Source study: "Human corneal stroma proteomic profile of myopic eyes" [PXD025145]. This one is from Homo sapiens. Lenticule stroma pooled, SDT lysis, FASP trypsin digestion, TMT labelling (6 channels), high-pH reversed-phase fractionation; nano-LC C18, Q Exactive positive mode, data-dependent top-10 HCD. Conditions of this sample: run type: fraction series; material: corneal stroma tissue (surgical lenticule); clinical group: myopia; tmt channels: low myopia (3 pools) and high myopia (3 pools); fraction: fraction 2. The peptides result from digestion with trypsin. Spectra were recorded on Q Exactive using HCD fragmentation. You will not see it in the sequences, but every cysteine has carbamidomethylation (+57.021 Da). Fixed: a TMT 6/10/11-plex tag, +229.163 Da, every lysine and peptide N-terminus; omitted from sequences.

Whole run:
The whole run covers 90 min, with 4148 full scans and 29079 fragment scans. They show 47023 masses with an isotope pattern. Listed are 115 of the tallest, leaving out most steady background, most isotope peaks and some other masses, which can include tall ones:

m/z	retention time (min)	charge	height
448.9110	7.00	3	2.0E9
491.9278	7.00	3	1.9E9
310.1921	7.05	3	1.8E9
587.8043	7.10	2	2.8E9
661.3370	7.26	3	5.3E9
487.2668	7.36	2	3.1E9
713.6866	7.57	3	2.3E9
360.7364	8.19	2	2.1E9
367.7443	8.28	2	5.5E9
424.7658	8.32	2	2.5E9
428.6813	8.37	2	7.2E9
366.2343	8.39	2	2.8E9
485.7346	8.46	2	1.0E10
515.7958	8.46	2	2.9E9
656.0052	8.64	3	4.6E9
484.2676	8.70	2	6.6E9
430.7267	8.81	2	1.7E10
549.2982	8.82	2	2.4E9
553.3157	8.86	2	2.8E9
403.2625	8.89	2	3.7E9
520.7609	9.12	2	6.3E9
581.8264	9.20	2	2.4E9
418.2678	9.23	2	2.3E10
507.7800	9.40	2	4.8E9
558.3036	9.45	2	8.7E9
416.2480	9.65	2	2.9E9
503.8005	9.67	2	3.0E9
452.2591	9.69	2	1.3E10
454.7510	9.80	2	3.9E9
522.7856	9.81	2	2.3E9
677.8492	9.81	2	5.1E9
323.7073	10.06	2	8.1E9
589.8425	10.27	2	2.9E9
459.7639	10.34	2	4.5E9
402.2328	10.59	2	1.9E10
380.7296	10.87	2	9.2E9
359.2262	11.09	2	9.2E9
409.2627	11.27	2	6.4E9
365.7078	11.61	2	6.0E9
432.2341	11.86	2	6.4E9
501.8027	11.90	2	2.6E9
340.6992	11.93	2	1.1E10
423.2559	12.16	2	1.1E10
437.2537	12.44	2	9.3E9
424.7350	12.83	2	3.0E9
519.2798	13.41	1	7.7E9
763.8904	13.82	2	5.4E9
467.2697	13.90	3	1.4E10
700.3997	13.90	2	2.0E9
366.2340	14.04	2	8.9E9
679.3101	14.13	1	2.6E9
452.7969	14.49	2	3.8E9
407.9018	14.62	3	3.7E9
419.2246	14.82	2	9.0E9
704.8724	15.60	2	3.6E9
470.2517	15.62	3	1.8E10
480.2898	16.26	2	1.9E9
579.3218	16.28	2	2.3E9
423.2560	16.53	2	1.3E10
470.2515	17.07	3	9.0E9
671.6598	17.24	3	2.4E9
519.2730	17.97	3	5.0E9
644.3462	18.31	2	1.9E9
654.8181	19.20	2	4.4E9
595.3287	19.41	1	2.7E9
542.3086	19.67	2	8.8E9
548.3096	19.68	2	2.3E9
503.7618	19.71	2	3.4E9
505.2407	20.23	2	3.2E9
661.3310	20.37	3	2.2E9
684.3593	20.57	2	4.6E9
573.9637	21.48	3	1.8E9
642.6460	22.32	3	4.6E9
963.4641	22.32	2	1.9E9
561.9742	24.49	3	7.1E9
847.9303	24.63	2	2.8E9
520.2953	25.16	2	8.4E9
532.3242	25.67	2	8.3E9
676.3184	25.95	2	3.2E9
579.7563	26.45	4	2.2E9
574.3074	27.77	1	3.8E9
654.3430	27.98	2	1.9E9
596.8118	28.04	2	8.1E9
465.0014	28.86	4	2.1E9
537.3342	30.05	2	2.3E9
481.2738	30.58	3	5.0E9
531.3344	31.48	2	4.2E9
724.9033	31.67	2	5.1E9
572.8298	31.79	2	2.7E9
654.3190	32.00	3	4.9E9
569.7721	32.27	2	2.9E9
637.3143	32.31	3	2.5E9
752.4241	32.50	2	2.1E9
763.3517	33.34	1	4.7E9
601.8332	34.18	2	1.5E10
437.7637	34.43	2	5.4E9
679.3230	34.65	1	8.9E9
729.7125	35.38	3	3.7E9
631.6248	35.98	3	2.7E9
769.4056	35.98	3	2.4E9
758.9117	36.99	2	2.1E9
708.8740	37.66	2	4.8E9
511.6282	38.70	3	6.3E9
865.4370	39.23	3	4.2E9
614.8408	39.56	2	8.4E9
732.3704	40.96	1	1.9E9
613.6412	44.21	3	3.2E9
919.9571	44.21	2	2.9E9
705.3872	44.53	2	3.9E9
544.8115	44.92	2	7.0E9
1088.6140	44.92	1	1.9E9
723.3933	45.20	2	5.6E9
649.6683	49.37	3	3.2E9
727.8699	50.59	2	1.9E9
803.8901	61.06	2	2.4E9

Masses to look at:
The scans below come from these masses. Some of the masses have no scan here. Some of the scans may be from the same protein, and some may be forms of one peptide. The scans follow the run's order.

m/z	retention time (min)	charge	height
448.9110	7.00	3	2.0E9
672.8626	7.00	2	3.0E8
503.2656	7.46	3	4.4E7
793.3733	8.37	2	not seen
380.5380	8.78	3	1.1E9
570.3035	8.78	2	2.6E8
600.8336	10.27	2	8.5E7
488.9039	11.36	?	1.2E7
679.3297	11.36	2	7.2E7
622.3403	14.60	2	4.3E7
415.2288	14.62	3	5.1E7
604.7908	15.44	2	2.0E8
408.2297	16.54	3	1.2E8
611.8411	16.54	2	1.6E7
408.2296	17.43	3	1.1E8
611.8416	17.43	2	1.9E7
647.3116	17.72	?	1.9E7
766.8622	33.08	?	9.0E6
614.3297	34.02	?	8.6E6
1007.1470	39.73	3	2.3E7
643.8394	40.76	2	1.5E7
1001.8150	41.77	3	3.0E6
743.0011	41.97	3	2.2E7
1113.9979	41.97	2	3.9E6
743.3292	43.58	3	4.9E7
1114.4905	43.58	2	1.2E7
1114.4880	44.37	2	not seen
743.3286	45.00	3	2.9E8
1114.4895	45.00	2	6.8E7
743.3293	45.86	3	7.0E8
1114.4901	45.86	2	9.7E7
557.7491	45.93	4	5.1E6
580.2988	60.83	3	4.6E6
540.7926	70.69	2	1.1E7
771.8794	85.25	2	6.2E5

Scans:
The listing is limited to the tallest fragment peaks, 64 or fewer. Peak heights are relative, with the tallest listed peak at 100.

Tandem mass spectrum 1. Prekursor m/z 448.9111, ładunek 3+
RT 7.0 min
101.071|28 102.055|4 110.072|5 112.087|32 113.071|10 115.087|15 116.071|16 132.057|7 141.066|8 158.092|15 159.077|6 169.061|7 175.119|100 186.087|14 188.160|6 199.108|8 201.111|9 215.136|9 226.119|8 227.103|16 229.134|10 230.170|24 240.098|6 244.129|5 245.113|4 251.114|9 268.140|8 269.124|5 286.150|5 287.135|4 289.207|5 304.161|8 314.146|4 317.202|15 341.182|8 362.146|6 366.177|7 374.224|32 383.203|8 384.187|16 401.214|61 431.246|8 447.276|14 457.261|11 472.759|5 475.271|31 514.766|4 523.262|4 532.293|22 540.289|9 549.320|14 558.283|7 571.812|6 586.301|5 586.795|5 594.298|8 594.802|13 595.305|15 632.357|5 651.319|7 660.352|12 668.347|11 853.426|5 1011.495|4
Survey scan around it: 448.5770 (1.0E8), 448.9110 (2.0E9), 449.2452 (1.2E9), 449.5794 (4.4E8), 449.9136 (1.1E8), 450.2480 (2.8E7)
Peak labels: 175.119 y1+ | 401.214 y3+ | 374.224 b2+ | 112.087 imm R-NH3 | 475.271 b3+ | 101.071 imm Q | 230.170 cleaved tag | 532.293 b4+ | 384.187 y3-NH3+ | 227.103 int(PE) | 317.202 b1+ | 158.092 y1-NH3+ | 447.276 a3+ | 186.087 int(GQ) | 660.352 b5+ | 457.261 b3-H2O+ | 668.347 y5-NH3+ | 201.111 y3++ | 540.289 y4-NH3+ | 141.066 int(GT-H2O) | 304.161 y2+ | 383.203 y3-H2O+ | 199.108 int(PE-CO) | 159.077 int(GT) | 632.357 a5+ | 289.207 a1+ | 853.426 y7-NH3+ | 286.150 y2-H2O+ | 472.759 b7++ | 1011.495 y9-NH3+ | 314.146 int(GQQ) | 102.055 imm E | 514.766 y9++ | 287.135 y2-NH3+
Peptide candidates: {"SGTGQQRPER": 0.99}
Protein: Collagen alpha-1(VI) chain (COL6A1, P12109)

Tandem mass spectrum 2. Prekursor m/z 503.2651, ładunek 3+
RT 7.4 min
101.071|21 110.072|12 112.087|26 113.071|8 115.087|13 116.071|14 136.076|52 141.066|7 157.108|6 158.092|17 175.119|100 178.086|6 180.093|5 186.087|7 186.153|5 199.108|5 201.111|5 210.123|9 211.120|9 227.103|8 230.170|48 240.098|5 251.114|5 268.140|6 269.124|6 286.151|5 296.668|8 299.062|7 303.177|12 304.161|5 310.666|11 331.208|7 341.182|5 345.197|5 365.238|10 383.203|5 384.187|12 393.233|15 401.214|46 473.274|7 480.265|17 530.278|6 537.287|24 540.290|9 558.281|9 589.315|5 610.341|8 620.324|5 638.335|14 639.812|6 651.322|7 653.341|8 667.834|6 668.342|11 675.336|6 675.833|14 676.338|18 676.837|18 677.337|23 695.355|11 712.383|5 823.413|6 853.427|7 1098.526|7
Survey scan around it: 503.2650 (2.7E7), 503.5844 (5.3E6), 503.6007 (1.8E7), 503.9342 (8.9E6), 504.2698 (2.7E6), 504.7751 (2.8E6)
Relative to scan 1, the neutral mass is about 163.06 Da heavier. The peaks in common include scan 1's y1+, y2+, y3+ and y3++. Shifted by that mass: that scan's b1+ to 480.265 (b2+ here), b2+ to 537.287 (b3+ here), b3+ to 638.335 (b4+ here), b4+ to 695.355 (b5+ here), b5+ to 823.413 (b6+ here).
Peak labels: 175.119 y1+ | 136.076 imm Y | 230.170 cleaved tag | 401.214 y3+ | 112.087 imm R-NH3 | 537.287 b3+ | 101.071 imm Q | 158.092 y1-NH3+ | 480.265 b2+ | 393.233 b1+ | 638.335 b4+ | 384.187 y3-NH3+ | 695.355 b5+ | 668.342 y5-NH3+ | 365.238 a1+ | 540.290 y4-NH3+ | 558.281 y10++ | 227.103 int(PE) | 610.341 a4+ | 1098.526 y10-NH3+ | 186.087 int(GQ) | 853.427 y7-NH3+ | 823.413 b6+ | 157.108 y1-H2O+ | 383.203 y3-H2O+ | 304.161 y2+ | 286.151 y2-H2O+ | 201.111 y3++ | 199.108 int(PE-CO) | 620.324 b4-H2O+
Peptide candidates: {"YSGTGQQRPER": 0.99}
Protein: Collagen alpha-1(VI) chain (COL6A1, P12109)

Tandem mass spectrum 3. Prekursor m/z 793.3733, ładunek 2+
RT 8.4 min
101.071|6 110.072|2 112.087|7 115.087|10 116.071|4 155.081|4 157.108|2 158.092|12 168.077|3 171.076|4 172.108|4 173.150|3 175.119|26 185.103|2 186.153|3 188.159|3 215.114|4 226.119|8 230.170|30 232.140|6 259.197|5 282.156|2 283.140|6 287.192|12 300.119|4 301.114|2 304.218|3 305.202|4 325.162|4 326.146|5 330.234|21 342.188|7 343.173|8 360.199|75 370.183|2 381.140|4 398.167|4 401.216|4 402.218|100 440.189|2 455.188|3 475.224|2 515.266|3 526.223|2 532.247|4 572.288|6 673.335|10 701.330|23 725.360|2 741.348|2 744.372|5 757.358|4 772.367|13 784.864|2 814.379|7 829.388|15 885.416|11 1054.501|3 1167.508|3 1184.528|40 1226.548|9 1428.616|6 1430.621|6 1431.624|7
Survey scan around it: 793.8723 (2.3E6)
Peak labels: 402.218 b2+ | 360.199 y3+ | 1184.528 y12+ | 230.170 cleaved tag | 175.119 y1+ | 701.330 b5+ | 829.388 b7+ | 772.367 b6+ | 287.192 b1+ | 158.092 y1-NH3+ | 885.416 y9+ | 673.335 a5+ | 1226.548 b11+ | 226.119 int(PQ) | 343.173 y3-NH3+ | 814.379 y8+ | 112.087 imm R-NH3 | 342.188 y3-H2O+ | 232.140 y2+ | 283.140 int(GPQ) | 101.071 imm Q | 572.288 b4+ | 259.197 a1+ | 744.372 a6+ | 398.167 int(PQGD) | 757.358 y7+ | 532.247 y5+ | 155.081 int(GP) | 171.076 int(P(ox)G) | 300.119 int(P(ox)GE) | 215.114 y2-NH3+ | 1054.501 b9+ | 515.266 b3+ | 1167.508 y12-NH3+ | 301.114 int(QGD) | 526.223 int(PQGDQ) | 475.224 y4+ | 784.864 prec-NH3++ | 157.108 y1-H2O+
Peptide candidates: {"GDP(ox)GEAGPQGDQGR": 0.90}
Protein: Collagen alpha-1(VI) chain (COL6A1, P12109)

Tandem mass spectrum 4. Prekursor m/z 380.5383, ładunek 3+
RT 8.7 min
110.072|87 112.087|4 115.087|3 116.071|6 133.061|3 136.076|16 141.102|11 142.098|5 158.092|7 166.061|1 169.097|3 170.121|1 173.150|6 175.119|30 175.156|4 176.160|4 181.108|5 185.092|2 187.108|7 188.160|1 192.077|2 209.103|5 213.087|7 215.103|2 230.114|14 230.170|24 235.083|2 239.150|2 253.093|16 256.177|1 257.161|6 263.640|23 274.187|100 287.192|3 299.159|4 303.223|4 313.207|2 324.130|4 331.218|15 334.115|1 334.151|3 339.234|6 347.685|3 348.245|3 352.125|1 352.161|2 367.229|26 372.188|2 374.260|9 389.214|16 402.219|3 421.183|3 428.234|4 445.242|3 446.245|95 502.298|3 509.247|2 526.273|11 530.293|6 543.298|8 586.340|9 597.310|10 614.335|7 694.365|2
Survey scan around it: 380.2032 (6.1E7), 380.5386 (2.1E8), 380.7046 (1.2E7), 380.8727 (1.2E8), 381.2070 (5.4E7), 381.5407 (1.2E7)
Peak labels: 274.187 y2+ | 446.245 b2+ | 110.072 imm H | 175.119 y1+ | 230.170 cleaved tag | 263.640 y4++ | 389.214 y3+ | 253.093 int(HD) | 331.218 b1+ | 526.273 y4+ | 141.102 int(PA-CO) | 597.310 y5+ | 586.340 a4+ | 543.298 b3+ | 158.092 y1-NH3+ | 614.335 b4+ | 187.108 int(DV-CO) | 213.087 int(DP) | 257.161 y2-NH3+ | 209.103 int(AH) | 181.108 int(AH-CO) | 303.223 a1+ | 112.087 imm R-NH3 | 324.130 int(AHD) | 428.234 b2-H2O+ | 299.159 y5++ | 169.097 int(PA) | 421.183 int(DPAH) | 347.685 y6++ | 372.188 y3-NH3+ | 352.161 int(HDV) | 509.247 y4-NH3+ | 215.103 int(DV) | 185.092 int(DP-CO) | 694.365 y6+ | 256.177 y2-H2O+
Peptide candidates: {"TDPAHDVR": 0.99}
Protein: Collagen alpha-1(VI) chain (COL6A1, P12109)

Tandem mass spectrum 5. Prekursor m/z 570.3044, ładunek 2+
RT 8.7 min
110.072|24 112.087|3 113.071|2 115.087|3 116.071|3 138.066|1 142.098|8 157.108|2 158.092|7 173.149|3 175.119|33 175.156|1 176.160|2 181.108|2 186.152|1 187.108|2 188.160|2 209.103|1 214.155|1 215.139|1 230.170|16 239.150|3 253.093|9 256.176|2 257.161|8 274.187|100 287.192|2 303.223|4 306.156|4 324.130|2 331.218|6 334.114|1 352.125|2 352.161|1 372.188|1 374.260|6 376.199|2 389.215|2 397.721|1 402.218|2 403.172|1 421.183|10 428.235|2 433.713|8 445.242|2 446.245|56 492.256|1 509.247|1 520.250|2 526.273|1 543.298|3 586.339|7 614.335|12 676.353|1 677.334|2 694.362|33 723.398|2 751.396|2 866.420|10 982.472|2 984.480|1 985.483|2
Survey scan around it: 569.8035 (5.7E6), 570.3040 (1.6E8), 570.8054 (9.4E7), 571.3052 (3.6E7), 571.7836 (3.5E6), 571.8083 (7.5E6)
Same neutral mass as scan 4, at another charge and at about the same time. Recurring here: that scan's b2+, b3+, b4+, y1+, y2+, y3+, y4+ and y6+.
Peak labels: 274.187 y2+ | 446.245 b2+ | 694.362 y6+ | 175.119 y1+ | 110.072 imm H | 230.170 cleaved tag | 614.335 b4+ | 866.420 b6+ | 421.183 int(DPAH) | 253.093 int(HD) | 433.713 b6++ | 257.161 y2-NH3+ | 586.339 a4+ | 158.092 y1-NH3+ | 331.218 b1+ | 303.223 a1+ | 306.156 int(PAH) | 543.298 b3+ | 112.087 imm R-NH3 | 520.250 int(PAHDV) | 723.398 a5+ | 157.108 y1-H2O+ | 324.130 int(AHD) | 751.396 b5+ | 376.199 b5++ | 677.334 y6-NH3+ | 428.235 b2-H2O+ | 181.108 int(AH-CO) | 389.215 y3+ | 256.176 y2-H2O+ | 676.353 y6-H2O+ | 209.103 int(AH) | 352.161 int(HDV) | 526.273 y4+ | 509.247 y4-NH3+ | 372.188 y3-NH3+
Peptide candidates: {"TDPAHDVR": 0.99}
Protein: Collagen alpha-1(VI) chain (COL6A1, P12109)

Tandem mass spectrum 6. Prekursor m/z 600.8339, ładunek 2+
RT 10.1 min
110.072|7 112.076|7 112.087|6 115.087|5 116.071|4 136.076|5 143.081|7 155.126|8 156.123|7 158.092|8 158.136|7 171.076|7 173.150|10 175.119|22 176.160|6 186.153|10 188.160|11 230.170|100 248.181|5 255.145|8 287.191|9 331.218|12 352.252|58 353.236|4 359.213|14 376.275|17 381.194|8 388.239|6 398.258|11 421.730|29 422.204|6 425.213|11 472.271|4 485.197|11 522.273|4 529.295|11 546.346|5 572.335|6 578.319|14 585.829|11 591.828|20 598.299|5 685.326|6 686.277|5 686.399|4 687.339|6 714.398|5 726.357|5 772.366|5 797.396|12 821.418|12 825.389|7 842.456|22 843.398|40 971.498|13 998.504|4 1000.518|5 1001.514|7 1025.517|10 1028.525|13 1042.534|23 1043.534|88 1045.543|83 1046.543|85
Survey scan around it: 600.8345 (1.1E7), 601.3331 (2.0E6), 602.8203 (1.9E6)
Peak labels: none
Peptide candidates: no confident match

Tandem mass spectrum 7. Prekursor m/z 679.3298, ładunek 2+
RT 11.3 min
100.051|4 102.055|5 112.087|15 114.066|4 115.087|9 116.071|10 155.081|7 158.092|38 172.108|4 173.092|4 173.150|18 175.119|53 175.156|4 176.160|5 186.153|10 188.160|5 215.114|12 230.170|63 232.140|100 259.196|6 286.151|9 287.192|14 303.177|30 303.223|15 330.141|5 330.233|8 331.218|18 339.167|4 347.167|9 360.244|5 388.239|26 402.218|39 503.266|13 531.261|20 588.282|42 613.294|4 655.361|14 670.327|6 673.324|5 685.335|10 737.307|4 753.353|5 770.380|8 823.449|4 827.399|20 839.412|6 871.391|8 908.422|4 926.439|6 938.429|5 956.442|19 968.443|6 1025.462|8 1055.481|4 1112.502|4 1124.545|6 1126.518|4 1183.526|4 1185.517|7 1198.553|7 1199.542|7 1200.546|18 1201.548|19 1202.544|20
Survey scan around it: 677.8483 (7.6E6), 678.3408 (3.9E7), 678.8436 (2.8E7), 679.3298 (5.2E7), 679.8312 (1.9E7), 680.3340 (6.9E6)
Peak labels: 230.170 cleaved tag | 175.119 y1+ | 588.282 b4+ | 402.218 b2+ | 158.092 y1-NH3+ | 303.177 y3+ | 827.399 y9+ | 531.261 b3+ | 956.442 y10+ | 112.087 imm R-NH3 | 287.192 b1+ | 503.266 a3+ | 685.335 b5+ | 286.151 y3-NH3+ | 770.380 y8+ | 155.081 int(GP) | 926.439 b8+ | 839.412 b7+ | 670.327 prec-H2O++ | 259.196 a1+ | 938.429 y10-H2O+ | 673.324 y7+ | 753.353 y8-NH3+ | 102.055 imm E | 339.167 int(PPGS) | 1112.502 b10+ | 908.422 b8-H2O+ | 1055.481 b9+
Peptide candidates: {"GDEGPPGSEGAR": 0.99}
Protein: Collagen alpha-1(VI) chain (COL6A1, P12109)

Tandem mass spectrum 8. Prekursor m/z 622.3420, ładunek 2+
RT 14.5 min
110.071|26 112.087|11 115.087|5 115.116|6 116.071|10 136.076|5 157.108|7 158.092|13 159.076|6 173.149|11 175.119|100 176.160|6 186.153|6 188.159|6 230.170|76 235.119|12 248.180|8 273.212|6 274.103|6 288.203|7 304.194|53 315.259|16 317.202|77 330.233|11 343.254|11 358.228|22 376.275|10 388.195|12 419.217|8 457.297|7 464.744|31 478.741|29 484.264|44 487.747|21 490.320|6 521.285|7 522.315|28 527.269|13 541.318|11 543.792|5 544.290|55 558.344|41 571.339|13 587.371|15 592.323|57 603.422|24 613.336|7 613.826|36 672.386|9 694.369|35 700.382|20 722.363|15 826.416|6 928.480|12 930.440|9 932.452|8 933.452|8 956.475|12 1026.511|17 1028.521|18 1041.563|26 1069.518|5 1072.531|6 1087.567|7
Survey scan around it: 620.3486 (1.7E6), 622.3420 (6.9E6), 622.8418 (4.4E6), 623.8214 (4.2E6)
Peak labels: 175.119 y1+ | 230.170 cleaved tag | 613.826 prec-NH3++ | 694.369 a4+ | 478.741 b6++ | 522.315 y4+ | 110.071 imm H | 358.228 b1+ | 722.363 b4+ | 158.092 y1-NH3+ | 571.339 b3+ | 928.480 a6+ | 956.475 b6+ | 330.233 a1+ | 112.087 imm R-NH3 | 457.297 b2+ | 288.203 y2+ | 157.108 y1-H2O+ | 613.336 prec-H2O++
Peptide candidates: {"QVNEPHIR with a sodium ion in place of a proton (+21.982 Da) (unlocalised)": 0.90}
Protein: Collagen alpha-1(VI) chain (COL6A1, P12109)

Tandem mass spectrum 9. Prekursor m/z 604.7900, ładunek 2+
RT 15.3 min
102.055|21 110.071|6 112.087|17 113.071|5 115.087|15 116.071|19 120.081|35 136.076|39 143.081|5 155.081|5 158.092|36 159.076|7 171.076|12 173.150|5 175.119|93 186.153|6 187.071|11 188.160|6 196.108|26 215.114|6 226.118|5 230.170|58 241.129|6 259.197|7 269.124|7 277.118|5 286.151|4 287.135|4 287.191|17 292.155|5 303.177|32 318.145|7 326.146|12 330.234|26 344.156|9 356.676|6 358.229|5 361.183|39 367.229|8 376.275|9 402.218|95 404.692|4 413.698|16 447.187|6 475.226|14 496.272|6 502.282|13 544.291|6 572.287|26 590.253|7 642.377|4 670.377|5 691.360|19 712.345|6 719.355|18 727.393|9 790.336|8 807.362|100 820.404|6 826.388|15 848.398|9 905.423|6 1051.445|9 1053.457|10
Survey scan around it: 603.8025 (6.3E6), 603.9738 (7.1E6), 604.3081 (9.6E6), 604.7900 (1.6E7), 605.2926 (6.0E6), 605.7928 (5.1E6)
Peak labels: 807.362 y7+ | 402.218 b2+ | 175.119 y1+ | 230.170 cleaved tag | 361.183 y3+ | 158.092 y1-NH3+ | 120.081 imm F | 572.287 b4+ | 102.055 imm E | 691.360 a5+ | 719.355 b5+ | 112.087 imm R-NH3 | 287.191 b1+ | 171.076 int(P(ox)G) | 187.071 int(EG) | 344.156 y3-NH3+ | 848.398 b6+ | 790.336 y7-NH3+ | 318.145 int(P(ox)GF) | 259.197 a1+ | 159.076 int(EG-CO) | 447.187 int(P(ox)GFE) | 820.404 a6+ | 905.423 b7+ | 544.291 a4+ | 277.118 int(FE) | 143.081 int(P(ox)G-CO) | 287.135 y2-NH3+ | 286.151 y2-H2O+
Peptide candidates: {"GDP(ox)GFEGER": 0.75}
Protein: Collagen alpha-1(VI) chain (COL6A1, P12109), if the peptide is right

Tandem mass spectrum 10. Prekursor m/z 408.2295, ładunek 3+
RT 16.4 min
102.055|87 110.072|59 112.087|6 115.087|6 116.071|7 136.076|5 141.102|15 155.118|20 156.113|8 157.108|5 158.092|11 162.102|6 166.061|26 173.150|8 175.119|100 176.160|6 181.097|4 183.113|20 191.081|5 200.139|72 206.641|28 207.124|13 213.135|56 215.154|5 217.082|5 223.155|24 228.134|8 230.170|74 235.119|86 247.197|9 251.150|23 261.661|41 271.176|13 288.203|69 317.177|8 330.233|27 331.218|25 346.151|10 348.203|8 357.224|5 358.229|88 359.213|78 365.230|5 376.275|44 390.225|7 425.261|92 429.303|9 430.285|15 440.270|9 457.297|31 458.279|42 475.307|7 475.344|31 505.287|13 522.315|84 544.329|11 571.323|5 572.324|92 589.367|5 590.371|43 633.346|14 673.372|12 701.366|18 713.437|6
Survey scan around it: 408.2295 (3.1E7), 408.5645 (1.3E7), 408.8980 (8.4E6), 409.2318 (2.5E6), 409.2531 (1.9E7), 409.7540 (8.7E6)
Compared with scan 8, this peptide measures about 21.00 Da lighter. Shared peaks include that scan's y1+, y2+ and y4+. Shifted by that mass: that scan's b4+ to 701.366.
Peak labels: 175.119 y1+ | 572.324 b3+ | 425.261 y3+ | 102.055 imm E | 235.119 int(PH) | 522.315 y4+ | 359.213 b1+ | 230.170 cleaved tag | 288.203 y2+ | 110.072 imm H | 213.135 y3++ | 458.279 b2+ | 261.661 y4++ | 331.218 a1+ | 223.155 int(HI-CO) | 251.150 int(HI) | 701.366 b4+ | 430.285 a2+ | 633.346 y5-H2O+ | 505.287 y4-NH3+ | 271.176 y2-NH3+ | 207.124 int(PH-CO) | 673.372 a4+ | 158.092 y1-NH3+ | 544.329 a3+ | 440.270 b2-H2O+ | 317.177 y5-H2O++ | 348.203 int(PHI) | 112.087 imm R-NH3 | 157.108 y1-H2O+
Peptide candidates: {"Q(deam)VNEPHIR": 0.50, "QVN(deam)EPHIR": 0.45}
Protein: Collagen alpha-1(VI) chain (COL6A1, P12109)

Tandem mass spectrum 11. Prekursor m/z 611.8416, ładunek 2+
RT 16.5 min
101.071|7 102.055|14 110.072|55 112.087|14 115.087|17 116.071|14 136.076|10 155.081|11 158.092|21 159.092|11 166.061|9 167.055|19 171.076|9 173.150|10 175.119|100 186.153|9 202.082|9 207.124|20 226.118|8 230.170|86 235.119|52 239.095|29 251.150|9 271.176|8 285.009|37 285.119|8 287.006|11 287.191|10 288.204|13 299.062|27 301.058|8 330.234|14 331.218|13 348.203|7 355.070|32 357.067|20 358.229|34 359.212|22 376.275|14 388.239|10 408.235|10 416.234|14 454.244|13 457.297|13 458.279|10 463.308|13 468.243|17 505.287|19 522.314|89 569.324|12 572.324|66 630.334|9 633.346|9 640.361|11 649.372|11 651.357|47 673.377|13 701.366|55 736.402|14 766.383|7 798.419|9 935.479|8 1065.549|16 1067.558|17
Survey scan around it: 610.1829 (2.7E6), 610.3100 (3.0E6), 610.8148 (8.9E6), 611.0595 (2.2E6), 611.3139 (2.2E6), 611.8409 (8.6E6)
Against scan 8, the neutral mass is about 21.00 Da lighter. The peaks in common include scan 8's b1+, b2+, y1+, y2+ and y4+. Moved by the same mass, divided by the ion's charge: scan 8's b4+ to 701.366, b6+ to 935.479, b6++ to 468.243.
Peak labels: 175.119 y1+ | 522.314 y4+ | 230.170 cleaved tag | 572.324 b3+ | 701.366 b4+ | 110.072 imm H | 235.119 int(PH) | 651.357 y5+ | 358.229 b1+ | 158.092 y1-NH3+ | 207.124 int(PH-CO) | 505.287 y4-NH3+ | 468.243 b6++ | 102.055 imm E | 330.234 a1+ | 112.087 imm R-NH3 | 457.297 b2+ | 288.204 y2+ | 408.235 y3-NH3+ | 633.346 y5-H2O+ | 798.419 b5+ | 251.150 int(HI) | 271.176 y2-NH3+ | 935.479 b6+ | 766.383 y6+ | 348.203 int(PHI) | 101.071 imm Q
Peptide candidates: {"QVN(deam)EPHIR": 0.99}
Protein: Collagen alpha-1(VI) chain (COL6A1, P12109)

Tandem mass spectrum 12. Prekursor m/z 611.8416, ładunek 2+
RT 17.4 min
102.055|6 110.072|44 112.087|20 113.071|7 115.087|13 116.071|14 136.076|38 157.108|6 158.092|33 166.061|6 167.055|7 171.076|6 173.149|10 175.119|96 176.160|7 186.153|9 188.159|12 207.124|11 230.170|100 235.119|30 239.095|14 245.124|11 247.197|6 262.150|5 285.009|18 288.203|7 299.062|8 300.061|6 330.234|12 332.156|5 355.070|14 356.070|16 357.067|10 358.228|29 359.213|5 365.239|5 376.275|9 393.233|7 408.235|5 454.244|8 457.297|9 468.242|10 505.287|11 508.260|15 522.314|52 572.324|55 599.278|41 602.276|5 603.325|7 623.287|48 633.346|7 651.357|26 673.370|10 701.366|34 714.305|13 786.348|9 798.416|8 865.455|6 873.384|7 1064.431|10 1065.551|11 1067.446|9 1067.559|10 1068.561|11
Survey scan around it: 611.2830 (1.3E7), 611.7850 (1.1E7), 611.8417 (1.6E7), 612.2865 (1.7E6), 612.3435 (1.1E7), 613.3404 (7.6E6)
The same precursor as scan 11. The peaks in common include that scan's b3+, b4+, b5+, b6++, y1+, y2+, y4+ and y5+.
Peak labels: 230.170 cleaved tag | 175.119 y1+ | 572.324 b3+ | 522.314 y4+ | 110.072 imm H | 701.366 b4+ | 158.092 y1-NH3+ | 235.119 int(PH) | 358.228 b1+ | 651.357 y5+ | 112.087 imm R-NH3 | 330.234 a1+ | 207.124 int(PH-CO) | 505.287 y4-NH3+ | 468.242 b6++ | 673.370 a4+ | 457.297 b2+ | 798.416 b5+ | 633.346 y5-H2O+ | 603.325 prec-NH3++ | 288.203 y2+ | 102.055 imm E | 865.455 y7+ | 157.108 y1-H2O+ | 408.235 y3-NH3+
Peptide candidates: {"QVN(deam)EPHIR": 0.99}
Protein: Collagen alpha-1(VI) chain (COL6A1, P12109)

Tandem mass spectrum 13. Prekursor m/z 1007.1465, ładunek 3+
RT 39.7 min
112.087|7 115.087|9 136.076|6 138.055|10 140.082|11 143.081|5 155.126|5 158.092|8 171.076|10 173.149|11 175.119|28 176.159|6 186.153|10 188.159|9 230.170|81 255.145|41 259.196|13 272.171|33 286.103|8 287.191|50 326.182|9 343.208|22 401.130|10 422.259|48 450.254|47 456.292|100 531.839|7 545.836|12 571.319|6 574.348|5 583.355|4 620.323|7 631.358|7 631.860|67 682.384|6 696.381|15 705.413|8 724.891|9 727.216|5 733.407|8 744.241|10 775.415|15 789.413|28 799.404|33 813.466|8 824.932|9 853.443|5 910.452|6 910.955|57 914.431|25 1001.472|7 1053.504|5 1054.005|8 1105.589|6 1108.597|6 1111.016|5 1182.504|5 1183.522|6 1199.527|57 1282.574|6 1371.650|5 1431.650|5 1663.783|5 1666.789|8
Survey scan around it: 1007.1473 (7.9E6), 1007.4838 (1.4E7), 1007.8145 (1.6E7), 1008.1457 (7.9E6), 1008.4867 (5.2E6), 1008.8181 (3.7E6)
Peak labels: 456.292 y4+ | 230.170 cleaved tag | 631.860 b8++ | 910.955 b14++ | 1199.527 y11+ | 287.191 b1+ | 422.259 a2+ | 450.254 b2+ | 255.145 y2-NH3+ | 799.404 y7+ | 272.171 y2+ | 789.413 b11++ | 175.119 y1+ | 914.431 y8+ | 343.208 y3+ | 696.381 b9++ | 259.196 a1+ | 545.836 b6++ | 401.130 int(DP(ox)GD) | 171.076 int(P(ox)G) | 824.932 b12++ | 326.182 y3-NH3+ | 724.891 b10++ | 286.103 int(GDP(ox)) | 705.413 a5+ | 733.407 b5+ | 1054.005 b17++ iso1 | 158.092 y1-NH3+ | 813.466 int(P(ox)GLKGD) | 112.087 imm R-NH3 | 620.323 b4+ | 1001.472 prec-NH3+++ | 571.319 y5+ | 1282.574 b21++ | 136.076 imm Y | 1182.504 y11-NH3+ | 853.443 b13++ | 143.081 int(P(ox)G-CO) | 1053.504 b17++ | 1111.016 b18++ | 574.348 b7++
Peptide candidates: {"GYP(ox)GLKGDEGEAGDP(ox)GDDNNDIAPR": 0.75}
Protein: Collagen alpha-1(VI) chain (COL6A1, P12109), if the peptide is right

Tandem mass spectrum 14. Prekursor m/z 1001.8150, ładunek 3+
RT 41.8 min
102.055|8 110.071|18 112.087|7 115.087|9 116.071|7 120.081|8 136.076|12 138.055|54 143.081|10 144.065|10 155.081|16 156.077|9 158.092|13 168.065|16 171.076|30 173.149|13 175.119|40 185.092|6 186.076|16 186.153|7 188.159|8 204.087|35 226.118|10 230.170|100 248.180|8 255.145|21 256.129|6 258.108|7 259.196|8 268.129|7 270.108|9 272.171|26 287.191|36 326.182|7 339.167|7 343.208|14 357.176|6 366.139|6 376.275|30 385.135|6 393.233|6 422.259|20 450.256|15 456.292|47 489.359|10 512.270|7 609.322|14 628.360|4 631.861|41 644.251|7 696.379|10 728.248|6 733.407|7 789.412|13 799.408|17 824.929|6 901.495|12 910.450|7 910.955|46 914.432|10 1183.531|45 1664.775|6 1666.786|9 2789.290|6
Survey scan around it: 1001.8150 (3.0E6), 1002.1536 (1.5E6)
Peak labels: 230.170 cleaved tag | 456.292 y4+ | 910.955 b14++ | 1183.531 y11+ | 631.861 b8++ | 175.119 y1+ | 287.191 b1+ | 171.076 int(P(ox)G) | 272.171 y2+ | 255.145 y2-NH3+ | 422.259 a2+ | 799.408 y7+ | 155.081 int(PG) | 450.256 b2+ | 343.208 y3+ | 158.092 y1-NH3+ | 789.412 b11++ | 136.076 imm Y | 696.379 b9++ | 143.081 int(P(ox)G-CO) | 914.432 y8+ | 270.108 int(GDP) | 102.055 imm E | 259.196 a1+ | 733.407 b5+ | 112.087 imm R-NH3 | 326.182 y3-NH3+ | 258.108 int(GEA) | 824.929 b12++ | 385.135 int(DPGD)
Peptide candidates: {"GYP(ox)GLKGDEGEAGDPGDDNNDIAPR": 0.70}
Protein: Collagen alpha-1(VI) chain (COL6A1, P12109), if the peptide is right

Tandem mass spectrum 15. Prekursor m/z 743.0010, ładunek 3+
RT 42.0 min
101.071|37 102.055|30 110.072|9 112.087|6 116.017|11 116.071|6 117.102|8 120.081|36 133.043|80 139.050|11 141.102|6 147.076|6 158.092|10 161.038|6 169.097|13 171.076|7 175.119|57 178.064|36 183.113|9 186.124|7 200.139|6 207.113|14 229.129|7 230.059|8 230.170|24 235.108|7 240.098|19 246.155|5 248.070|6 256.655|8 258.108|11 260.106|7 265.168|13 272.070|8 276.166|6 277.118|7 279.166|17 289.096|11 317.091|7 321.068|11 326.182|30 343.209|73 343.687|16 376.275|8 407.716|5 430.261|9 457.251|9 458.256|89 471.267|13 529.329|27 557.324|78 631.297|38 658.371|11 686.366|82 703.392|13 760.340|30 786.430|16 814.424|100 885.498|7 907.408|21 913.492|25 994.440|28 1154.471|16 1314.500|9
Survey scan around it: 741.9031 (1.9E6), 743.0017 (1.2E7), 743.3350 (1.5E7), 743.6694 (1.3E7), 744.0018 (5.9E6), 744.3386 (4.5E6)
Peak labels: 814.424 b5+ | 458.256 b2+ | 686.366 b4+ | 133.043 imm C(cam) | 557.324 b3+ | 343.209 y3+ | 175.119 y1+ | 631.297 y5+ | 101.071 imm Q | 120.081 imm F | 760.340 y6+ | 102.055 imm E | 326.182 y3-NH3+ | 994.440 y8+ | 529.329 a3+ | 913.492 b6+ | 230.170 cleaved tag | 907.408 y7+ | 240.098 int(EQ-H2O) | 786.430 a5+ | 1154.471 y9+ | 207.113 int(SF-CO) | 169.097 int(PA) | 471.267 y4+ | 658.371 a4+ | 289.096 int(CQ) | 321.068 int(CC) | 258.108 int(EQ) | 158.092 y1-NH3+ | 430.261 a2+ | 1314.500 y10+ | 230.059 int(CS-H2O) | 229.129 y2-NH3+ | 235.108 int(SF) | 885.498 a6+ | 260.106 int(VC) | 277.118 int(FE) | 112.087 imm R-NH3 | 248.070 int(CS) | 141.102 int(PA-CO) | 246.155 y2+
Peptide candidates: {"NNVEQVCCSFECQPAR": 0.99}
Protein: Collagen alpha-1(VI) chain (COL6A1, P12109)

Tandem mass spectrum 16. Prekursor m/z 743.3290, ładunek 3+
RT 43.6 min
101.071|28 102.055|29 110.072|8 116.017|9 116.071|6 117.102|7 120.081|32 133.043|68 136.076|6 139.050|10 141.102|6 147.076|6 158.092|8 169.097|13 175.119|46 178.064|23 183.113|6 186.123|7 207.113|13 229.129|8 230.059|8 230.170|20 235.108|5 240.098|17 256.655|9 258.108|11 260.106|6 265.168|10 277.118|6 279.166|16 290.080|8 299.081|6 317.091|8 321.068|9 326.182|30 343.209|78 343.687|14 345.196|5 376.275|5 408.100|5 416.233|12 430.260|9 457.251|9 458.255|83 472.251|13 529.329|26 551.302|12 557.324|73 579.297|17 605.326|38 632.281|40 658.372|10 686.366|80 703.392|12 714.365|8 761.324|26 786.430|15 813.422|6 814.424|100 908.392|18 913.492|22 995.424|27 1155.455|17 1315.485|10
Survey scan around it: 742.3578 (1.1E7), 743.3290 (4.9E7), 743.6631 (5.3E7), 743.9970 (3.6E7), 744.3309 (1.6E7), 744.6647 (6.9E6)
Relative to scan 15, this peptide measures about 0.98 Da heavier. Recurring here: scan 15's b2+, b3+, b4+, b5+, b6+, y1+ and y3+. Moved by the same mass: scan 15's y4+ to 472.251, y5+ to 632.281, y6+ to 761.324, y7+ to 908.392, y8+ to 995.424.
Peak labels: 814.424 b5+ | 458.255 b2+ | 686.366 b4+ | 343.209 y3+ | 557.324 b3+ | 133.043 imm C(cam) | 175.119 y1+ | 632.281 y5+ | 120.081 imm F | 326.182 y3-NH3+ | 102.055 imm E | 101.071 imm Q | 995.424 y8+ | 529.329 a3+ | 761.324 y6+ | 913.492 b6+ | 230.170 cleaved tag | 908.392 y7+ | 240.098 int(EQ-H2O) | 1155.455 y9+ | 786.430 a5+ | 169.097 int(PA) | 472.251 y4+ | 207.113 int(SF-CO) | 258.108 int(EQ) | 1315.485 y10+ | 658.372 a4+ | 321.068 int(CC) | 430.260 a2+ | 290.080 int(EC) | 158.092 y1-NH3+ | 229.129 y2-NH3+ | 141.102 int(PA-CO) | 260.106 int(VC) | 277.118 int(FE) | 408.100 int(CCS) | 235.108 int(SF)
Peptide candidates: {"NNVEQVCCSFECQ(deam)PAR": 0.99}
Protein: Collagen alpha-1(VI) chain (COL6A1, P12109)

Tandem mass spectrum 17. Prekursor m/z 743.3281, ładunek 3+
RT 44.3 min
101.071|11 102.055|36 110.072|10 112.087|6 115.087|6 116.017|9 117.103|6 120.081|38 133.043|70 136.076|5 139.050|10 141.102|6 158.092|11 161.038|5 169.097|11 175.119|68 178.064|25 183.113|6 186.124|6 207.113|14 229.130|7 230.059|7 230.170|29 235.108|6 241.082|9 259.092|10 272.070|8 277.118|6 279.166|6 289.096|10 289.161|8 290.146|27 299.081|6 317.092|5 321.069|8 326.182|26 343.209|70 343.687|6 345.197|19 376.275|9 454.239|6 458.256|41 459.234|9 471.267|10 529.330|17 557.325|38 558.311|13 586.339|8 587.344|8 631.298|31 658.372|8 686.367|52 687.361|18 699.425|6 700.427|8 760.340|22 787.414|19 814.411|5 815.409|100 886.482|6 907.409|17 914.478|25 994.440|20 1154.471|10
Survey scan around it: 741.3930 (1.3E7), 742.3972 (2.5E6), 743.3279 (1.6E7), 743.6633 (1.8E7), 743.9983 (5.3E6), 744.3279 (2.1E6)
The same precursor as scan 16. A modification may sit on another residue here, which would move the fragments between the two sites. Recurring here: scan 16's b2+, b3+, b4+, y1+ and y3+.
Peak labels: 815.409 b5+ | 343.209 y3+ | 133.043 imm C(cam) | 175.119 y1+ | 686.367 b4+ | 458.256 b2+ | 557.325 b3+ | 120.081 imm F | 102.055 imm E | 631.298 y5+ | 230.170 cleaved tag | 326.182 y3-NH3+ | 914.478 b6+ | 760.340 y6+ | 994.440 y8+ | 787.414 a5+ | 529.330 a3+ | 907.409 y7+ | 207.113 int(SF-CO) | 158.092 y1-NH3+ | 169.097 int(PA) | 101.071 imm Q | 1154.471 y9+ | 471.267 y4+ | 289.096 int(CQ) | 259.092 int(EQ(deam)) | 241.082 int(EQ(deam)-H2O) | 658.372 a4+ | 321.069 int(CC) | 229.130 y2-NH3+ | 886.482 a6+ | 235.108 int(SF) | 141.102 int(PA-CO) | 112.087 imm R-NH3 | 277.118 int(FE) | 454.239 y4-NH3+
Peptide candidates: {"NNVEQ(deam)VCCSFECQPAR": 0.98}
Protein: Collagen alpha-1(VI) chain (COL6A1, P12109)

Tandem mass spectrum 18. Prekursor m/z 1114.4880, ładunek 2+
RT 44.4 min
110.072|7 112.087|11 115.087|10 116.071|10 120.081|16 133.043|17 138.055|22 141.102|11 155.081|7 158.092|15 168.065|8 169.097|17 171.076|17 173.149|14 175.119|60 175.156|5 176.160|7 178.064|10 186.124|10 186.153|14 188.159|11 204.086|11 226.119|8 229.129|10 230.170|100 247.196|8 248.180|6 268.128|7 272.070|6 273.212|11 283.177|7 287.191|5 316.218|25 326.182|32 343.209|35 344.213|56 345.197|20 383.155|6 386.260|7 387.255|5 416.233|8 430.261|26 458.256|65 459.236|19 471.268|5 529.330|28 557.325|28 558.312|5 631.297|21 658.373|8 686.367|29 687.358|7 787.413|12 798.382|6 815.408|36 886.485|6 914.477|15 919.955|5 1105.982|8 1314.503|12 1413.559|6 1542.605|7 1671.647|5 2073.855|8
The same neutral mass as scan 17, at another charge and at about the same time. The peaks in common include that scan's b3+, b4+, b5+, b6+, y1+, y3+, y4+ and y5+.
Peak labels: 230.170 cleaved tag | 458.256 b2+ | 175.119 y1+ | 344.213 b1+ | 815.408 b5+ | 343.209 y3+ | 326.182 y3-NH3+ | 686.367 b4+ | 529.330 a3+ | 557.325 b3+ | 430.261 a2+ | 316.218 a1+ | 631.297 y5+ | 169.097 int(PA) | 133.043 imm C(cam) | 120.081 imm F | 914.477 b6+ | 158.092 y1-NH3+ | 1314.503 y10+ | 787.413 a5+ | 112.087 imm R-NH3 | 141.102 int(PA-CO) | 229.129 y2-NH3+ | 1105.982 prec-NH3++ | 658.373 a4+ | 226.119 int(QP) | 1542.605 y12+ | 1413.559 y11+ | 886.485 a6+ | 798.382 b5-NH3+ | 1671.647 y13+ | 471.268 y4+
Peptide candidates: {"NNVEQ(deam)VCCSFECQPAR": 0.99}
Protein: Collagen alpha-1(VI) chain (COL6A1, P12109)

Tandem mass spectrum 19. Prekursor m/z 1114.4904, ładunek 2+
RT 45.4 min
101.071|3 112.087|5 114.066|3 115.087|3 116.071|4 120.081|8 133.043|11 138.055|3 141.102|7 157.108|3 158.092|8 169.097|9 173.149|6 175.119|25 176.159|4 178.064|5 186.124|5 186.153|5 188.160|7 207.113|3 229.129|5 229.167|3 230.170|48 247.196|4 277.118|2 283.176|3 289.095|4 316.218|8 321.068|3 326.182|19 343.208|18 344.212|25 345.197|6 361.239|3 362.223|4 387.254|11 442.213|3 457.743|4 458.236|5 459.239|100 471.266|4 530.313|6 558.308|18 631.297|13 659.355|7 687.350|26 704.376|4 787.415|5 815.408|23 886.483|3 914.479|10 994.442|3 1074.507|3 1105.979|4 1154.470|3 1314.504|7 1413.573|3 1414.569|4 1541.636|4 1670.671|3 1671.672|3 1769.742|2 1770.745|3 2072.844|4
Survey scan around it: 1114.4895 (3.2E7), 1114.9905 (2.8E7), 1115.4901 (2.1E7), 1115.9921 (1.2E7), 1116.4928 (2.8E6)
The same neutral mass as scan 17, at another charge. A modification may sit on another residue here, which would move the fragments between the two sites. Shared peaks include scan 17's b5+, b6+, y1+, y3+, y4+, y5+, y8+ and y9+.
Peak labels: 459.239 b2+ | 230.170 cleaved tag | 687.350 b4+ | 175.119 y1+ | 344.212 b1+ | 815.408 b5+ | 326.182 y3-NH3+ | 343.208 y3+ | 558.308 b3+ | 631.297 y5+ | 133.043 imm C(cam) | 914.479 b6+ | 169.097 int(PA) | 316.218 a1+ | 120.081 imm F | 158.092 y1-NH3+ | 659.355 a4+ | 141.102 int(PA-CO) | 1314.504 y10+ | 530.313 a3+ | 229.129 y2-NH3+ | 787.415 a5+ | 112.087 imm R-NH3 | 471.266 y4+ | 1105.979 prec-NH3++ | 1541.636 y12+ | 1414.569 y11+ iso1 | 289.095 int(CQ) | 1770.745 y14+ iso1 | 1413.573 y11+ | 886.483 a6+ | 994.442 y8+ | 1074.507 b7+ | 321.068 int(CC) | 1671.672 y13+ iso1 | 1154.470 y9+ | 157.108 y1-H2O+ | 442.213 b2-NH3+ | 101.071 imm Q | 1670.671 y13+ | 1769.742 y14+ | 277.118 int(FE)
Peptide candidates: {"NN(deam)VEQVCCSFECQPAR": 0.80, "N(deam)NVEQVCCSFECQPAR": 0.20}
Protein: Collagen alpha-1(VI) chain (COL6A1, P12109)

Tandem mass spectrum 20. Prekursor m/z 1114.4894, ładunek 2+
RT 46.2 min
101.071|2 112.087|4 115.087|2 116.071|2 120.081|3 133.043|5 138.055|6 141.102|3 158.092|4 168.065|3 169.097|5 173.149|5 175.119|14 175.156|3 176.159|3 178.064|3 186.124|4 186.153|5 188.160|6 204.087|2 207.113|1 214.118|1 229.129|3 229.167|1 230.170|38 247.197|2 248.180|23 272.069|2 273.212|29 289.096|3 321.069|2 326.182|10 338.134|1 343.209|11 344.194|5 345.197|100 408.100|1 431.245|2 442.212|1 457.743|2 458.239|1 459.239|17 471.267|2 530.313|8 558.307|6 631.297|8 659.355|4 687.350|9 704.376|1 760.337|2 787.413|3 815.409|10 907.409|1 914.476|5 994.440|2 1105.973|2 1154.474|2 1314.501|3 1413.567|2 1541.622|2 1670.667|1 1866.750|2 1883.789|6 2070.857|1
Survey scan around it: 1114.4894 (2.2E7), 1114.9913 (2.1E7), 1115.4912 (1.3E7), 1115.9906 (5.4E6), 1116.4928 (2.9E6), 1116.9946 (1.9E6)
Same neutral mass as scan 17, at another charge, but 2 min later. A modification may sit on another residue here, which would move the fragments between the two sites. Recurring here: that scan's y1+, y3+, y4+, y5+, y6+, y7+, y8+ and y9+.
Peak labels: 345.197 b1+ | 230.170 cleaved tag | 459.239 b2+ | 175.119 y1+ | 343.209 y3+ | 326.182 y3-NH3+ | 815.409 b5+ | 687.350 b4+ | 530.313 a3+ | 631.297 y5+ | 1883.789 y15+ | 558.307 b3+ | 133.043 imm C(cam) | 169.097 int(PA) | 914.476 b6+ | 186.124 int(NV-CO) | 158.092 y1-NH3+ | 659.355 a4+ | 112.087 imm R-NH3 | 120.081 imm F | 787.413 a5+ | 141.102 int(PA-CO) | 229.129 y2-NH3+ | 289.096 int(CQ) | 1314.501 y10+ | 431.245 a2+ | 1413.567 y11+ | 471.267 y4+ | 994.440 y8+ | 1105.973 prec-NH3++ | 1154.474 y9+ | 101.071 imm Q | 321.069 int(CC) | 1541.622 y12+ | 760.337 y6+ | 1866.750 y15-NH3+ | 408.100 int(CCS) | 214.118 int(NV) | 907.409 y7+ | 1670.667 y13+ | 442.212 b2-NH3+
Peptide candidates: {"N(deam)NVEQVCCSFECQPAR": 0.99}
Protein: Collagen alpha-1(VI) chain (COL6A1, P12109)

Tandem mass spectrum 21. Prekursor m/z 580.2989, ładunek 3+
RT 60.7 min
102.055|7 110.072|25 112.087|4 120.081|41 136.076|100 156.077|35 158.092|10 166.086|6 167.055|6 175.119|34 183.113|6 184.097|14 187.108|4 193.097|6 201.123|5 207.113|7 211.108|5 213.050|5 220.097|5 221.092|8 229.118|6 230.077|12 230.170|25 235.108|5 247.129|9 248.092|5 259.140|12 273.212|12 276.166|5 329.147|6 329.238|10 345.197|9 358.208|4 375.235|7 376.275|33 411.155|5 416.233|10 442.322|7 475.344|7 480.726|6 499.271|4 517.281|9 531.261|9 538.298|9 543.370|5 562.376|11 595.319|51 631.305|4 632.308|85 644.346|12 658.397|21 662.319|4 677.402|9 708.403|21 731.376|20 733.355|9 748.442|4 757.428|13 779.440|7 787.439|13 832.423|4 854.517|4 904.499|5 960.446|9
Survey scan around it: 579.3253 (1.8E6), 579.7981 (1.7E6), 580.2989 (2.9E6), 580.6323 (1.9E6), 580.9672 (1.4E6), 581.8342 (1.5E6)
Peak labels: 136.076 imm Y | 632.308 b4+ | 595.319 y5+ | 175.119 y1+ | 230.170 cleaved tag | 708.403 y6+ | 731.376 b5+ | 230.077 int(ND) | 259.140 y2-NH3+ | 158.092 y1-NH3+ | 416.233 b2+ | 538.298 y4+ | 517.281 b3+ | 345.197 b1+ | 960.446 b7+ | 221.092 int(GY) | 779.440 y7+ | 375.235 y3+ | 183.113 int(VT-H2O) | 329.147 int(DVN) | 193.097 int(GY-CO) | 201.123 int(VT) | 276.166 y2+ | 358.208 y3-NH3+ | 499.271 b3-H2O+ | 112.087 imm R-NH3
Peptide candidates: {"DATDVNDALGYVTR": 0.99}
Protein: Collagen alpha-1(VI) chain (COL6A1, P12109)

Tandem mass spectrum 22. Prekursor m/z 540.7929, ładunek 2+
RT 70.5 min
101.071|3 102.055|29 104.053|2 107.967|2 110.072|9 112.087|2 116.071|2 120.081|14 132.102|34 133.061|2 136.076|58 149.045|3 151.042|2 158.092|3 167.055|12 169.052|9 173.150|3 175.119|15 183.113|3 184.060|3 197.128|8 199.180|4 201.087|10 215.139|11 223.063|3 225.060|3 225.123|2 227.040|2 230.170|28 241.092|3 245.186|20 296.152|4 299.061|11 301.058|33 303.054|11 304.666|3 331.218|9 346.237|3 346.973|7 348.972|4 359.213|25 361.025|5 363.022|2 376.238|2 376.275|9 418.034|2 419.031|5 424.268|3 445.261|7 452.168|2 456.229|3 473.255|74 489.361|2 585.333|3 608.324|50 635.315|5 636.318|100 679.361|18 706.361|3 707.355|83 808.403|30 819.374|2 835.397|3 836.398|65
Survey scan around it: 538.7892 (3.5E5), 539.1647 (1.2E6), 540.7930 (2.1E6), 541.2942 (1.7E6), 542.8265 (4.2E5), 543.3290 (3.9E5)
Peak labels: 636.318 b3+ | 707.355 b4+ | 473.255 b2+ | 836.398 b5+ | 136.076 imm Y | 608.324 y5+ | 132.102 y1+ | 808.403 a5+ | 102.055 imm E | 230.170 cleaved tag | 359.213 b1+ | 245.186 y2+ | 679.361 a4+ | 201.087 int(AE) | 331.218 a1+ | 445.261 y4+ | 456.229 b2-NH3+ | 819.374 b5-NH3+
Peptide candidates: {"ENYAELL": 0.95}
Protein: Collagen alpha-1(VI) chain (COL6A1, P12109)

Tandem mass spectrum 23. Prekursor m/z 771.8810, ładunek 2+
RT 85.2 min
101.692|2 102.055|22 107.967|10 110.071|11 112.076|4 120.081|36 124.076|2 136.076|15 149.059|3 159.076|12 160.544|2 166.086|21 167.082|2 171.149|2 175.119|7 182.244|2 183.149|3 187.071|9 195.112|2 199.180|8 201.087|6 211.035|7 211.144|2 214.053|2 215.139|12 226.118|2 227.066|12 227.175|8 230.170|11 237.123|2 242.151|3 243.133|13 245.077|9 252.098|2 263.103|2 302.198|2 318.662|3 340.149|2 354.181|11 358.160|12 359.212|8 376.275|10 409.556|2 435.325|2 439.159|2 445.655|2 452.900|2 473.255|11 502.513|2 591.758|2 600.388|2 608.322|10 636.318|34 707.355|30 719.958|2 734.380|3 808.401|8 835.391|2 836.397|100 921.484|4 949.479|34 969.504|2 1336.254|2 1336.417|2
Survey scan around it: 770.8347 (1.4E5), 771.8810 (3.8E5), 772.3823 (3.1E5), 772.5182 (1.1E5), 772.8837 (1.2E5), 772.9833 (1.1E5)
Relative to scan 22, this peptide measures about 462.18 Da heavier. The peaks in common include that scan's b1+, b2+, b3+, b4+ and b5+.
Peak labels: 836.397 b5+ | 120.081 imm F | 636.318 b3+ | 949.479 b6+ | 707.355 b4+ | 102.055 imm E | 166.086 y1+ | 136.076 imm Y | 243.133 int(EL) | 215.139 int(EL-CO) | 227.066 int(ED-H2O) | 358.160 int(LED) | 159.076 int(DA-CO) | 230.170 cleaved tag | 473.255 b2+ | 608.322 a3+ | 245.077 int(ED) | 187.071 int(DA) | 808.401 a5+ | 359.212 b1+ | 199.180 int(LL-CO) | 227.175 int(LL) | 201.087 int(AE) | 921.484 a6+ | 237.123 y2+ | 340.149 int(LED-H2O)
Peptide candidates: {"ENYAELLEDAF": 0.99}
Protein: Collagen alpha-1(VI) chain (COL6A1, P12109)

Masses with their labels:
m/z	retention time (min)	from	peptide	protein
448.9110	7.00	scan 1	SGTGQQRPER	COL6A1
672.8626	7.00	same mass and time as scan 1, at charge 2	SGTGQQRPER	COL6A1
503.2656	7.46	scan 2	YSGTGQQRPER	COL6A1
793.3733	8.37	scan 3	GDP(ox)GEAGPQGDQGR	COL6A1
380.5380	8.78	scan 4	TDPAHDVR	COL6A1
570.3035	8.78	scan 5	TDPAHDVR	COL6A1
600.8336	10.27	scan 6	not assigned	-
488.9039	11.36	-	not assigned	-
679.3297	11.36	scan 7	GDEGPPGSEGAR	COL6A1
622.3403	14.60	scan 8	QVNEPHIR, carrying a sodium ion in place of a proton (+21.982 Da) at an undetermined site	COL6A1
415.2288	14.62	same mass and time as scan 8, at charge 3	QVNEPHIR + a sodium ion in place of a proton (+21.982 Da) (site open)	COL6A1
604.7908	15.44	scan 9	GDP(ox)GFEGER (uncertain)	COL6A1, if the peptide is right
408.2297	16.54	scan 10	Q(deam)VNEPHIR (site uncertain)	COL6A1
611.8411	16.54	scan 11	QVN(deam)EPHIR	COL6A1
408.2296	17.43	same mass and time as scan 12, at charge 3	QVN(deam)EPHIR	COL6A1
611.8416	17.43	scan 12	QVN(deam)EPHIR	COL6A1
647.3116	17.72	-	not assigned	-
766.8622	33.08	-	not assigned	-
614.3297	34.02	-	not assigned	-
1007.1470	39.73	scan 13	GYP(ox)GLKGDEGEAGDP(ox)GDDNNDIAPR (uncertain)	COL6A1, if the peptide is right
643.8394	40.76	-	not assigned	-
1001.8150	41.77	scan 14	GYP(ox)GLKGDEGEAGDPGDDNNDIAPR (uncertain)	COL6A1, if the peptide is right
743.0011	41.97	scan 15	NNVEQVCCSFECQPAR	COL6A1
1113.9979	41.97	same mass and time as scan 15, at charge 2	NNVEQVCCSFECQPAR	COL6A1
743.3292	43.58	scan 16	NNVEQVCCSFECQ(deam)PAR	COL6A1
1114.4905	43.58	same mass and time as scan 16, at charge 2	NNVEQVCCSFECQ(deam)PAR	COL6A1
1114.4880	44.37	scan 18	NNVEQ(deam)VCCSFECQPAR	COL6A1
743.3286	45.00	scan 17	NNVEQ(deam)VCCSFECQPAR	COL6A1
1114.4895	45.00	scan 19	NN(deam)VEQVCCSFECQPAR (site uncertain)	COL6A1
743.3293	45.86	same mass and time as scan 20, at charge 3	N(deam)NVEQVCCSFECQPAR	COL6A1
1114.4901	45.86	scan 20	N(deam)NVEQVCCSFECQPAR	COL6A1
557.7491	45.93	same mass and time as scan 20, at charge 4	N(deam)NVEQVCCSFECQPAR	COL6A1
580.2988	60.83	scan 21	DATDVNDALGYVTR	COL6A1
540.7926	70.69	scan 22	ENYAELL	COL6A1
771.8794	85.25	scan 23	ENYAELLEDAF	COL6A1

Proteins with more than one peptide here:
- Scans 1, 2, 3, 4, 5, 7, 8, 10, 11, 12, 15, 16, 17, 18, 19, 20, 21, 22 and 23: 10 peptides of Collagen alpha-1(VI) chain (COL6A1, P12109). These scans cover residues 241-256, 443-456, 479-490, 791-801, 865-872, 878-888, 912-925 and 977-984 of its 1028 residues. Scans 9, 13 and 14 may belong here too.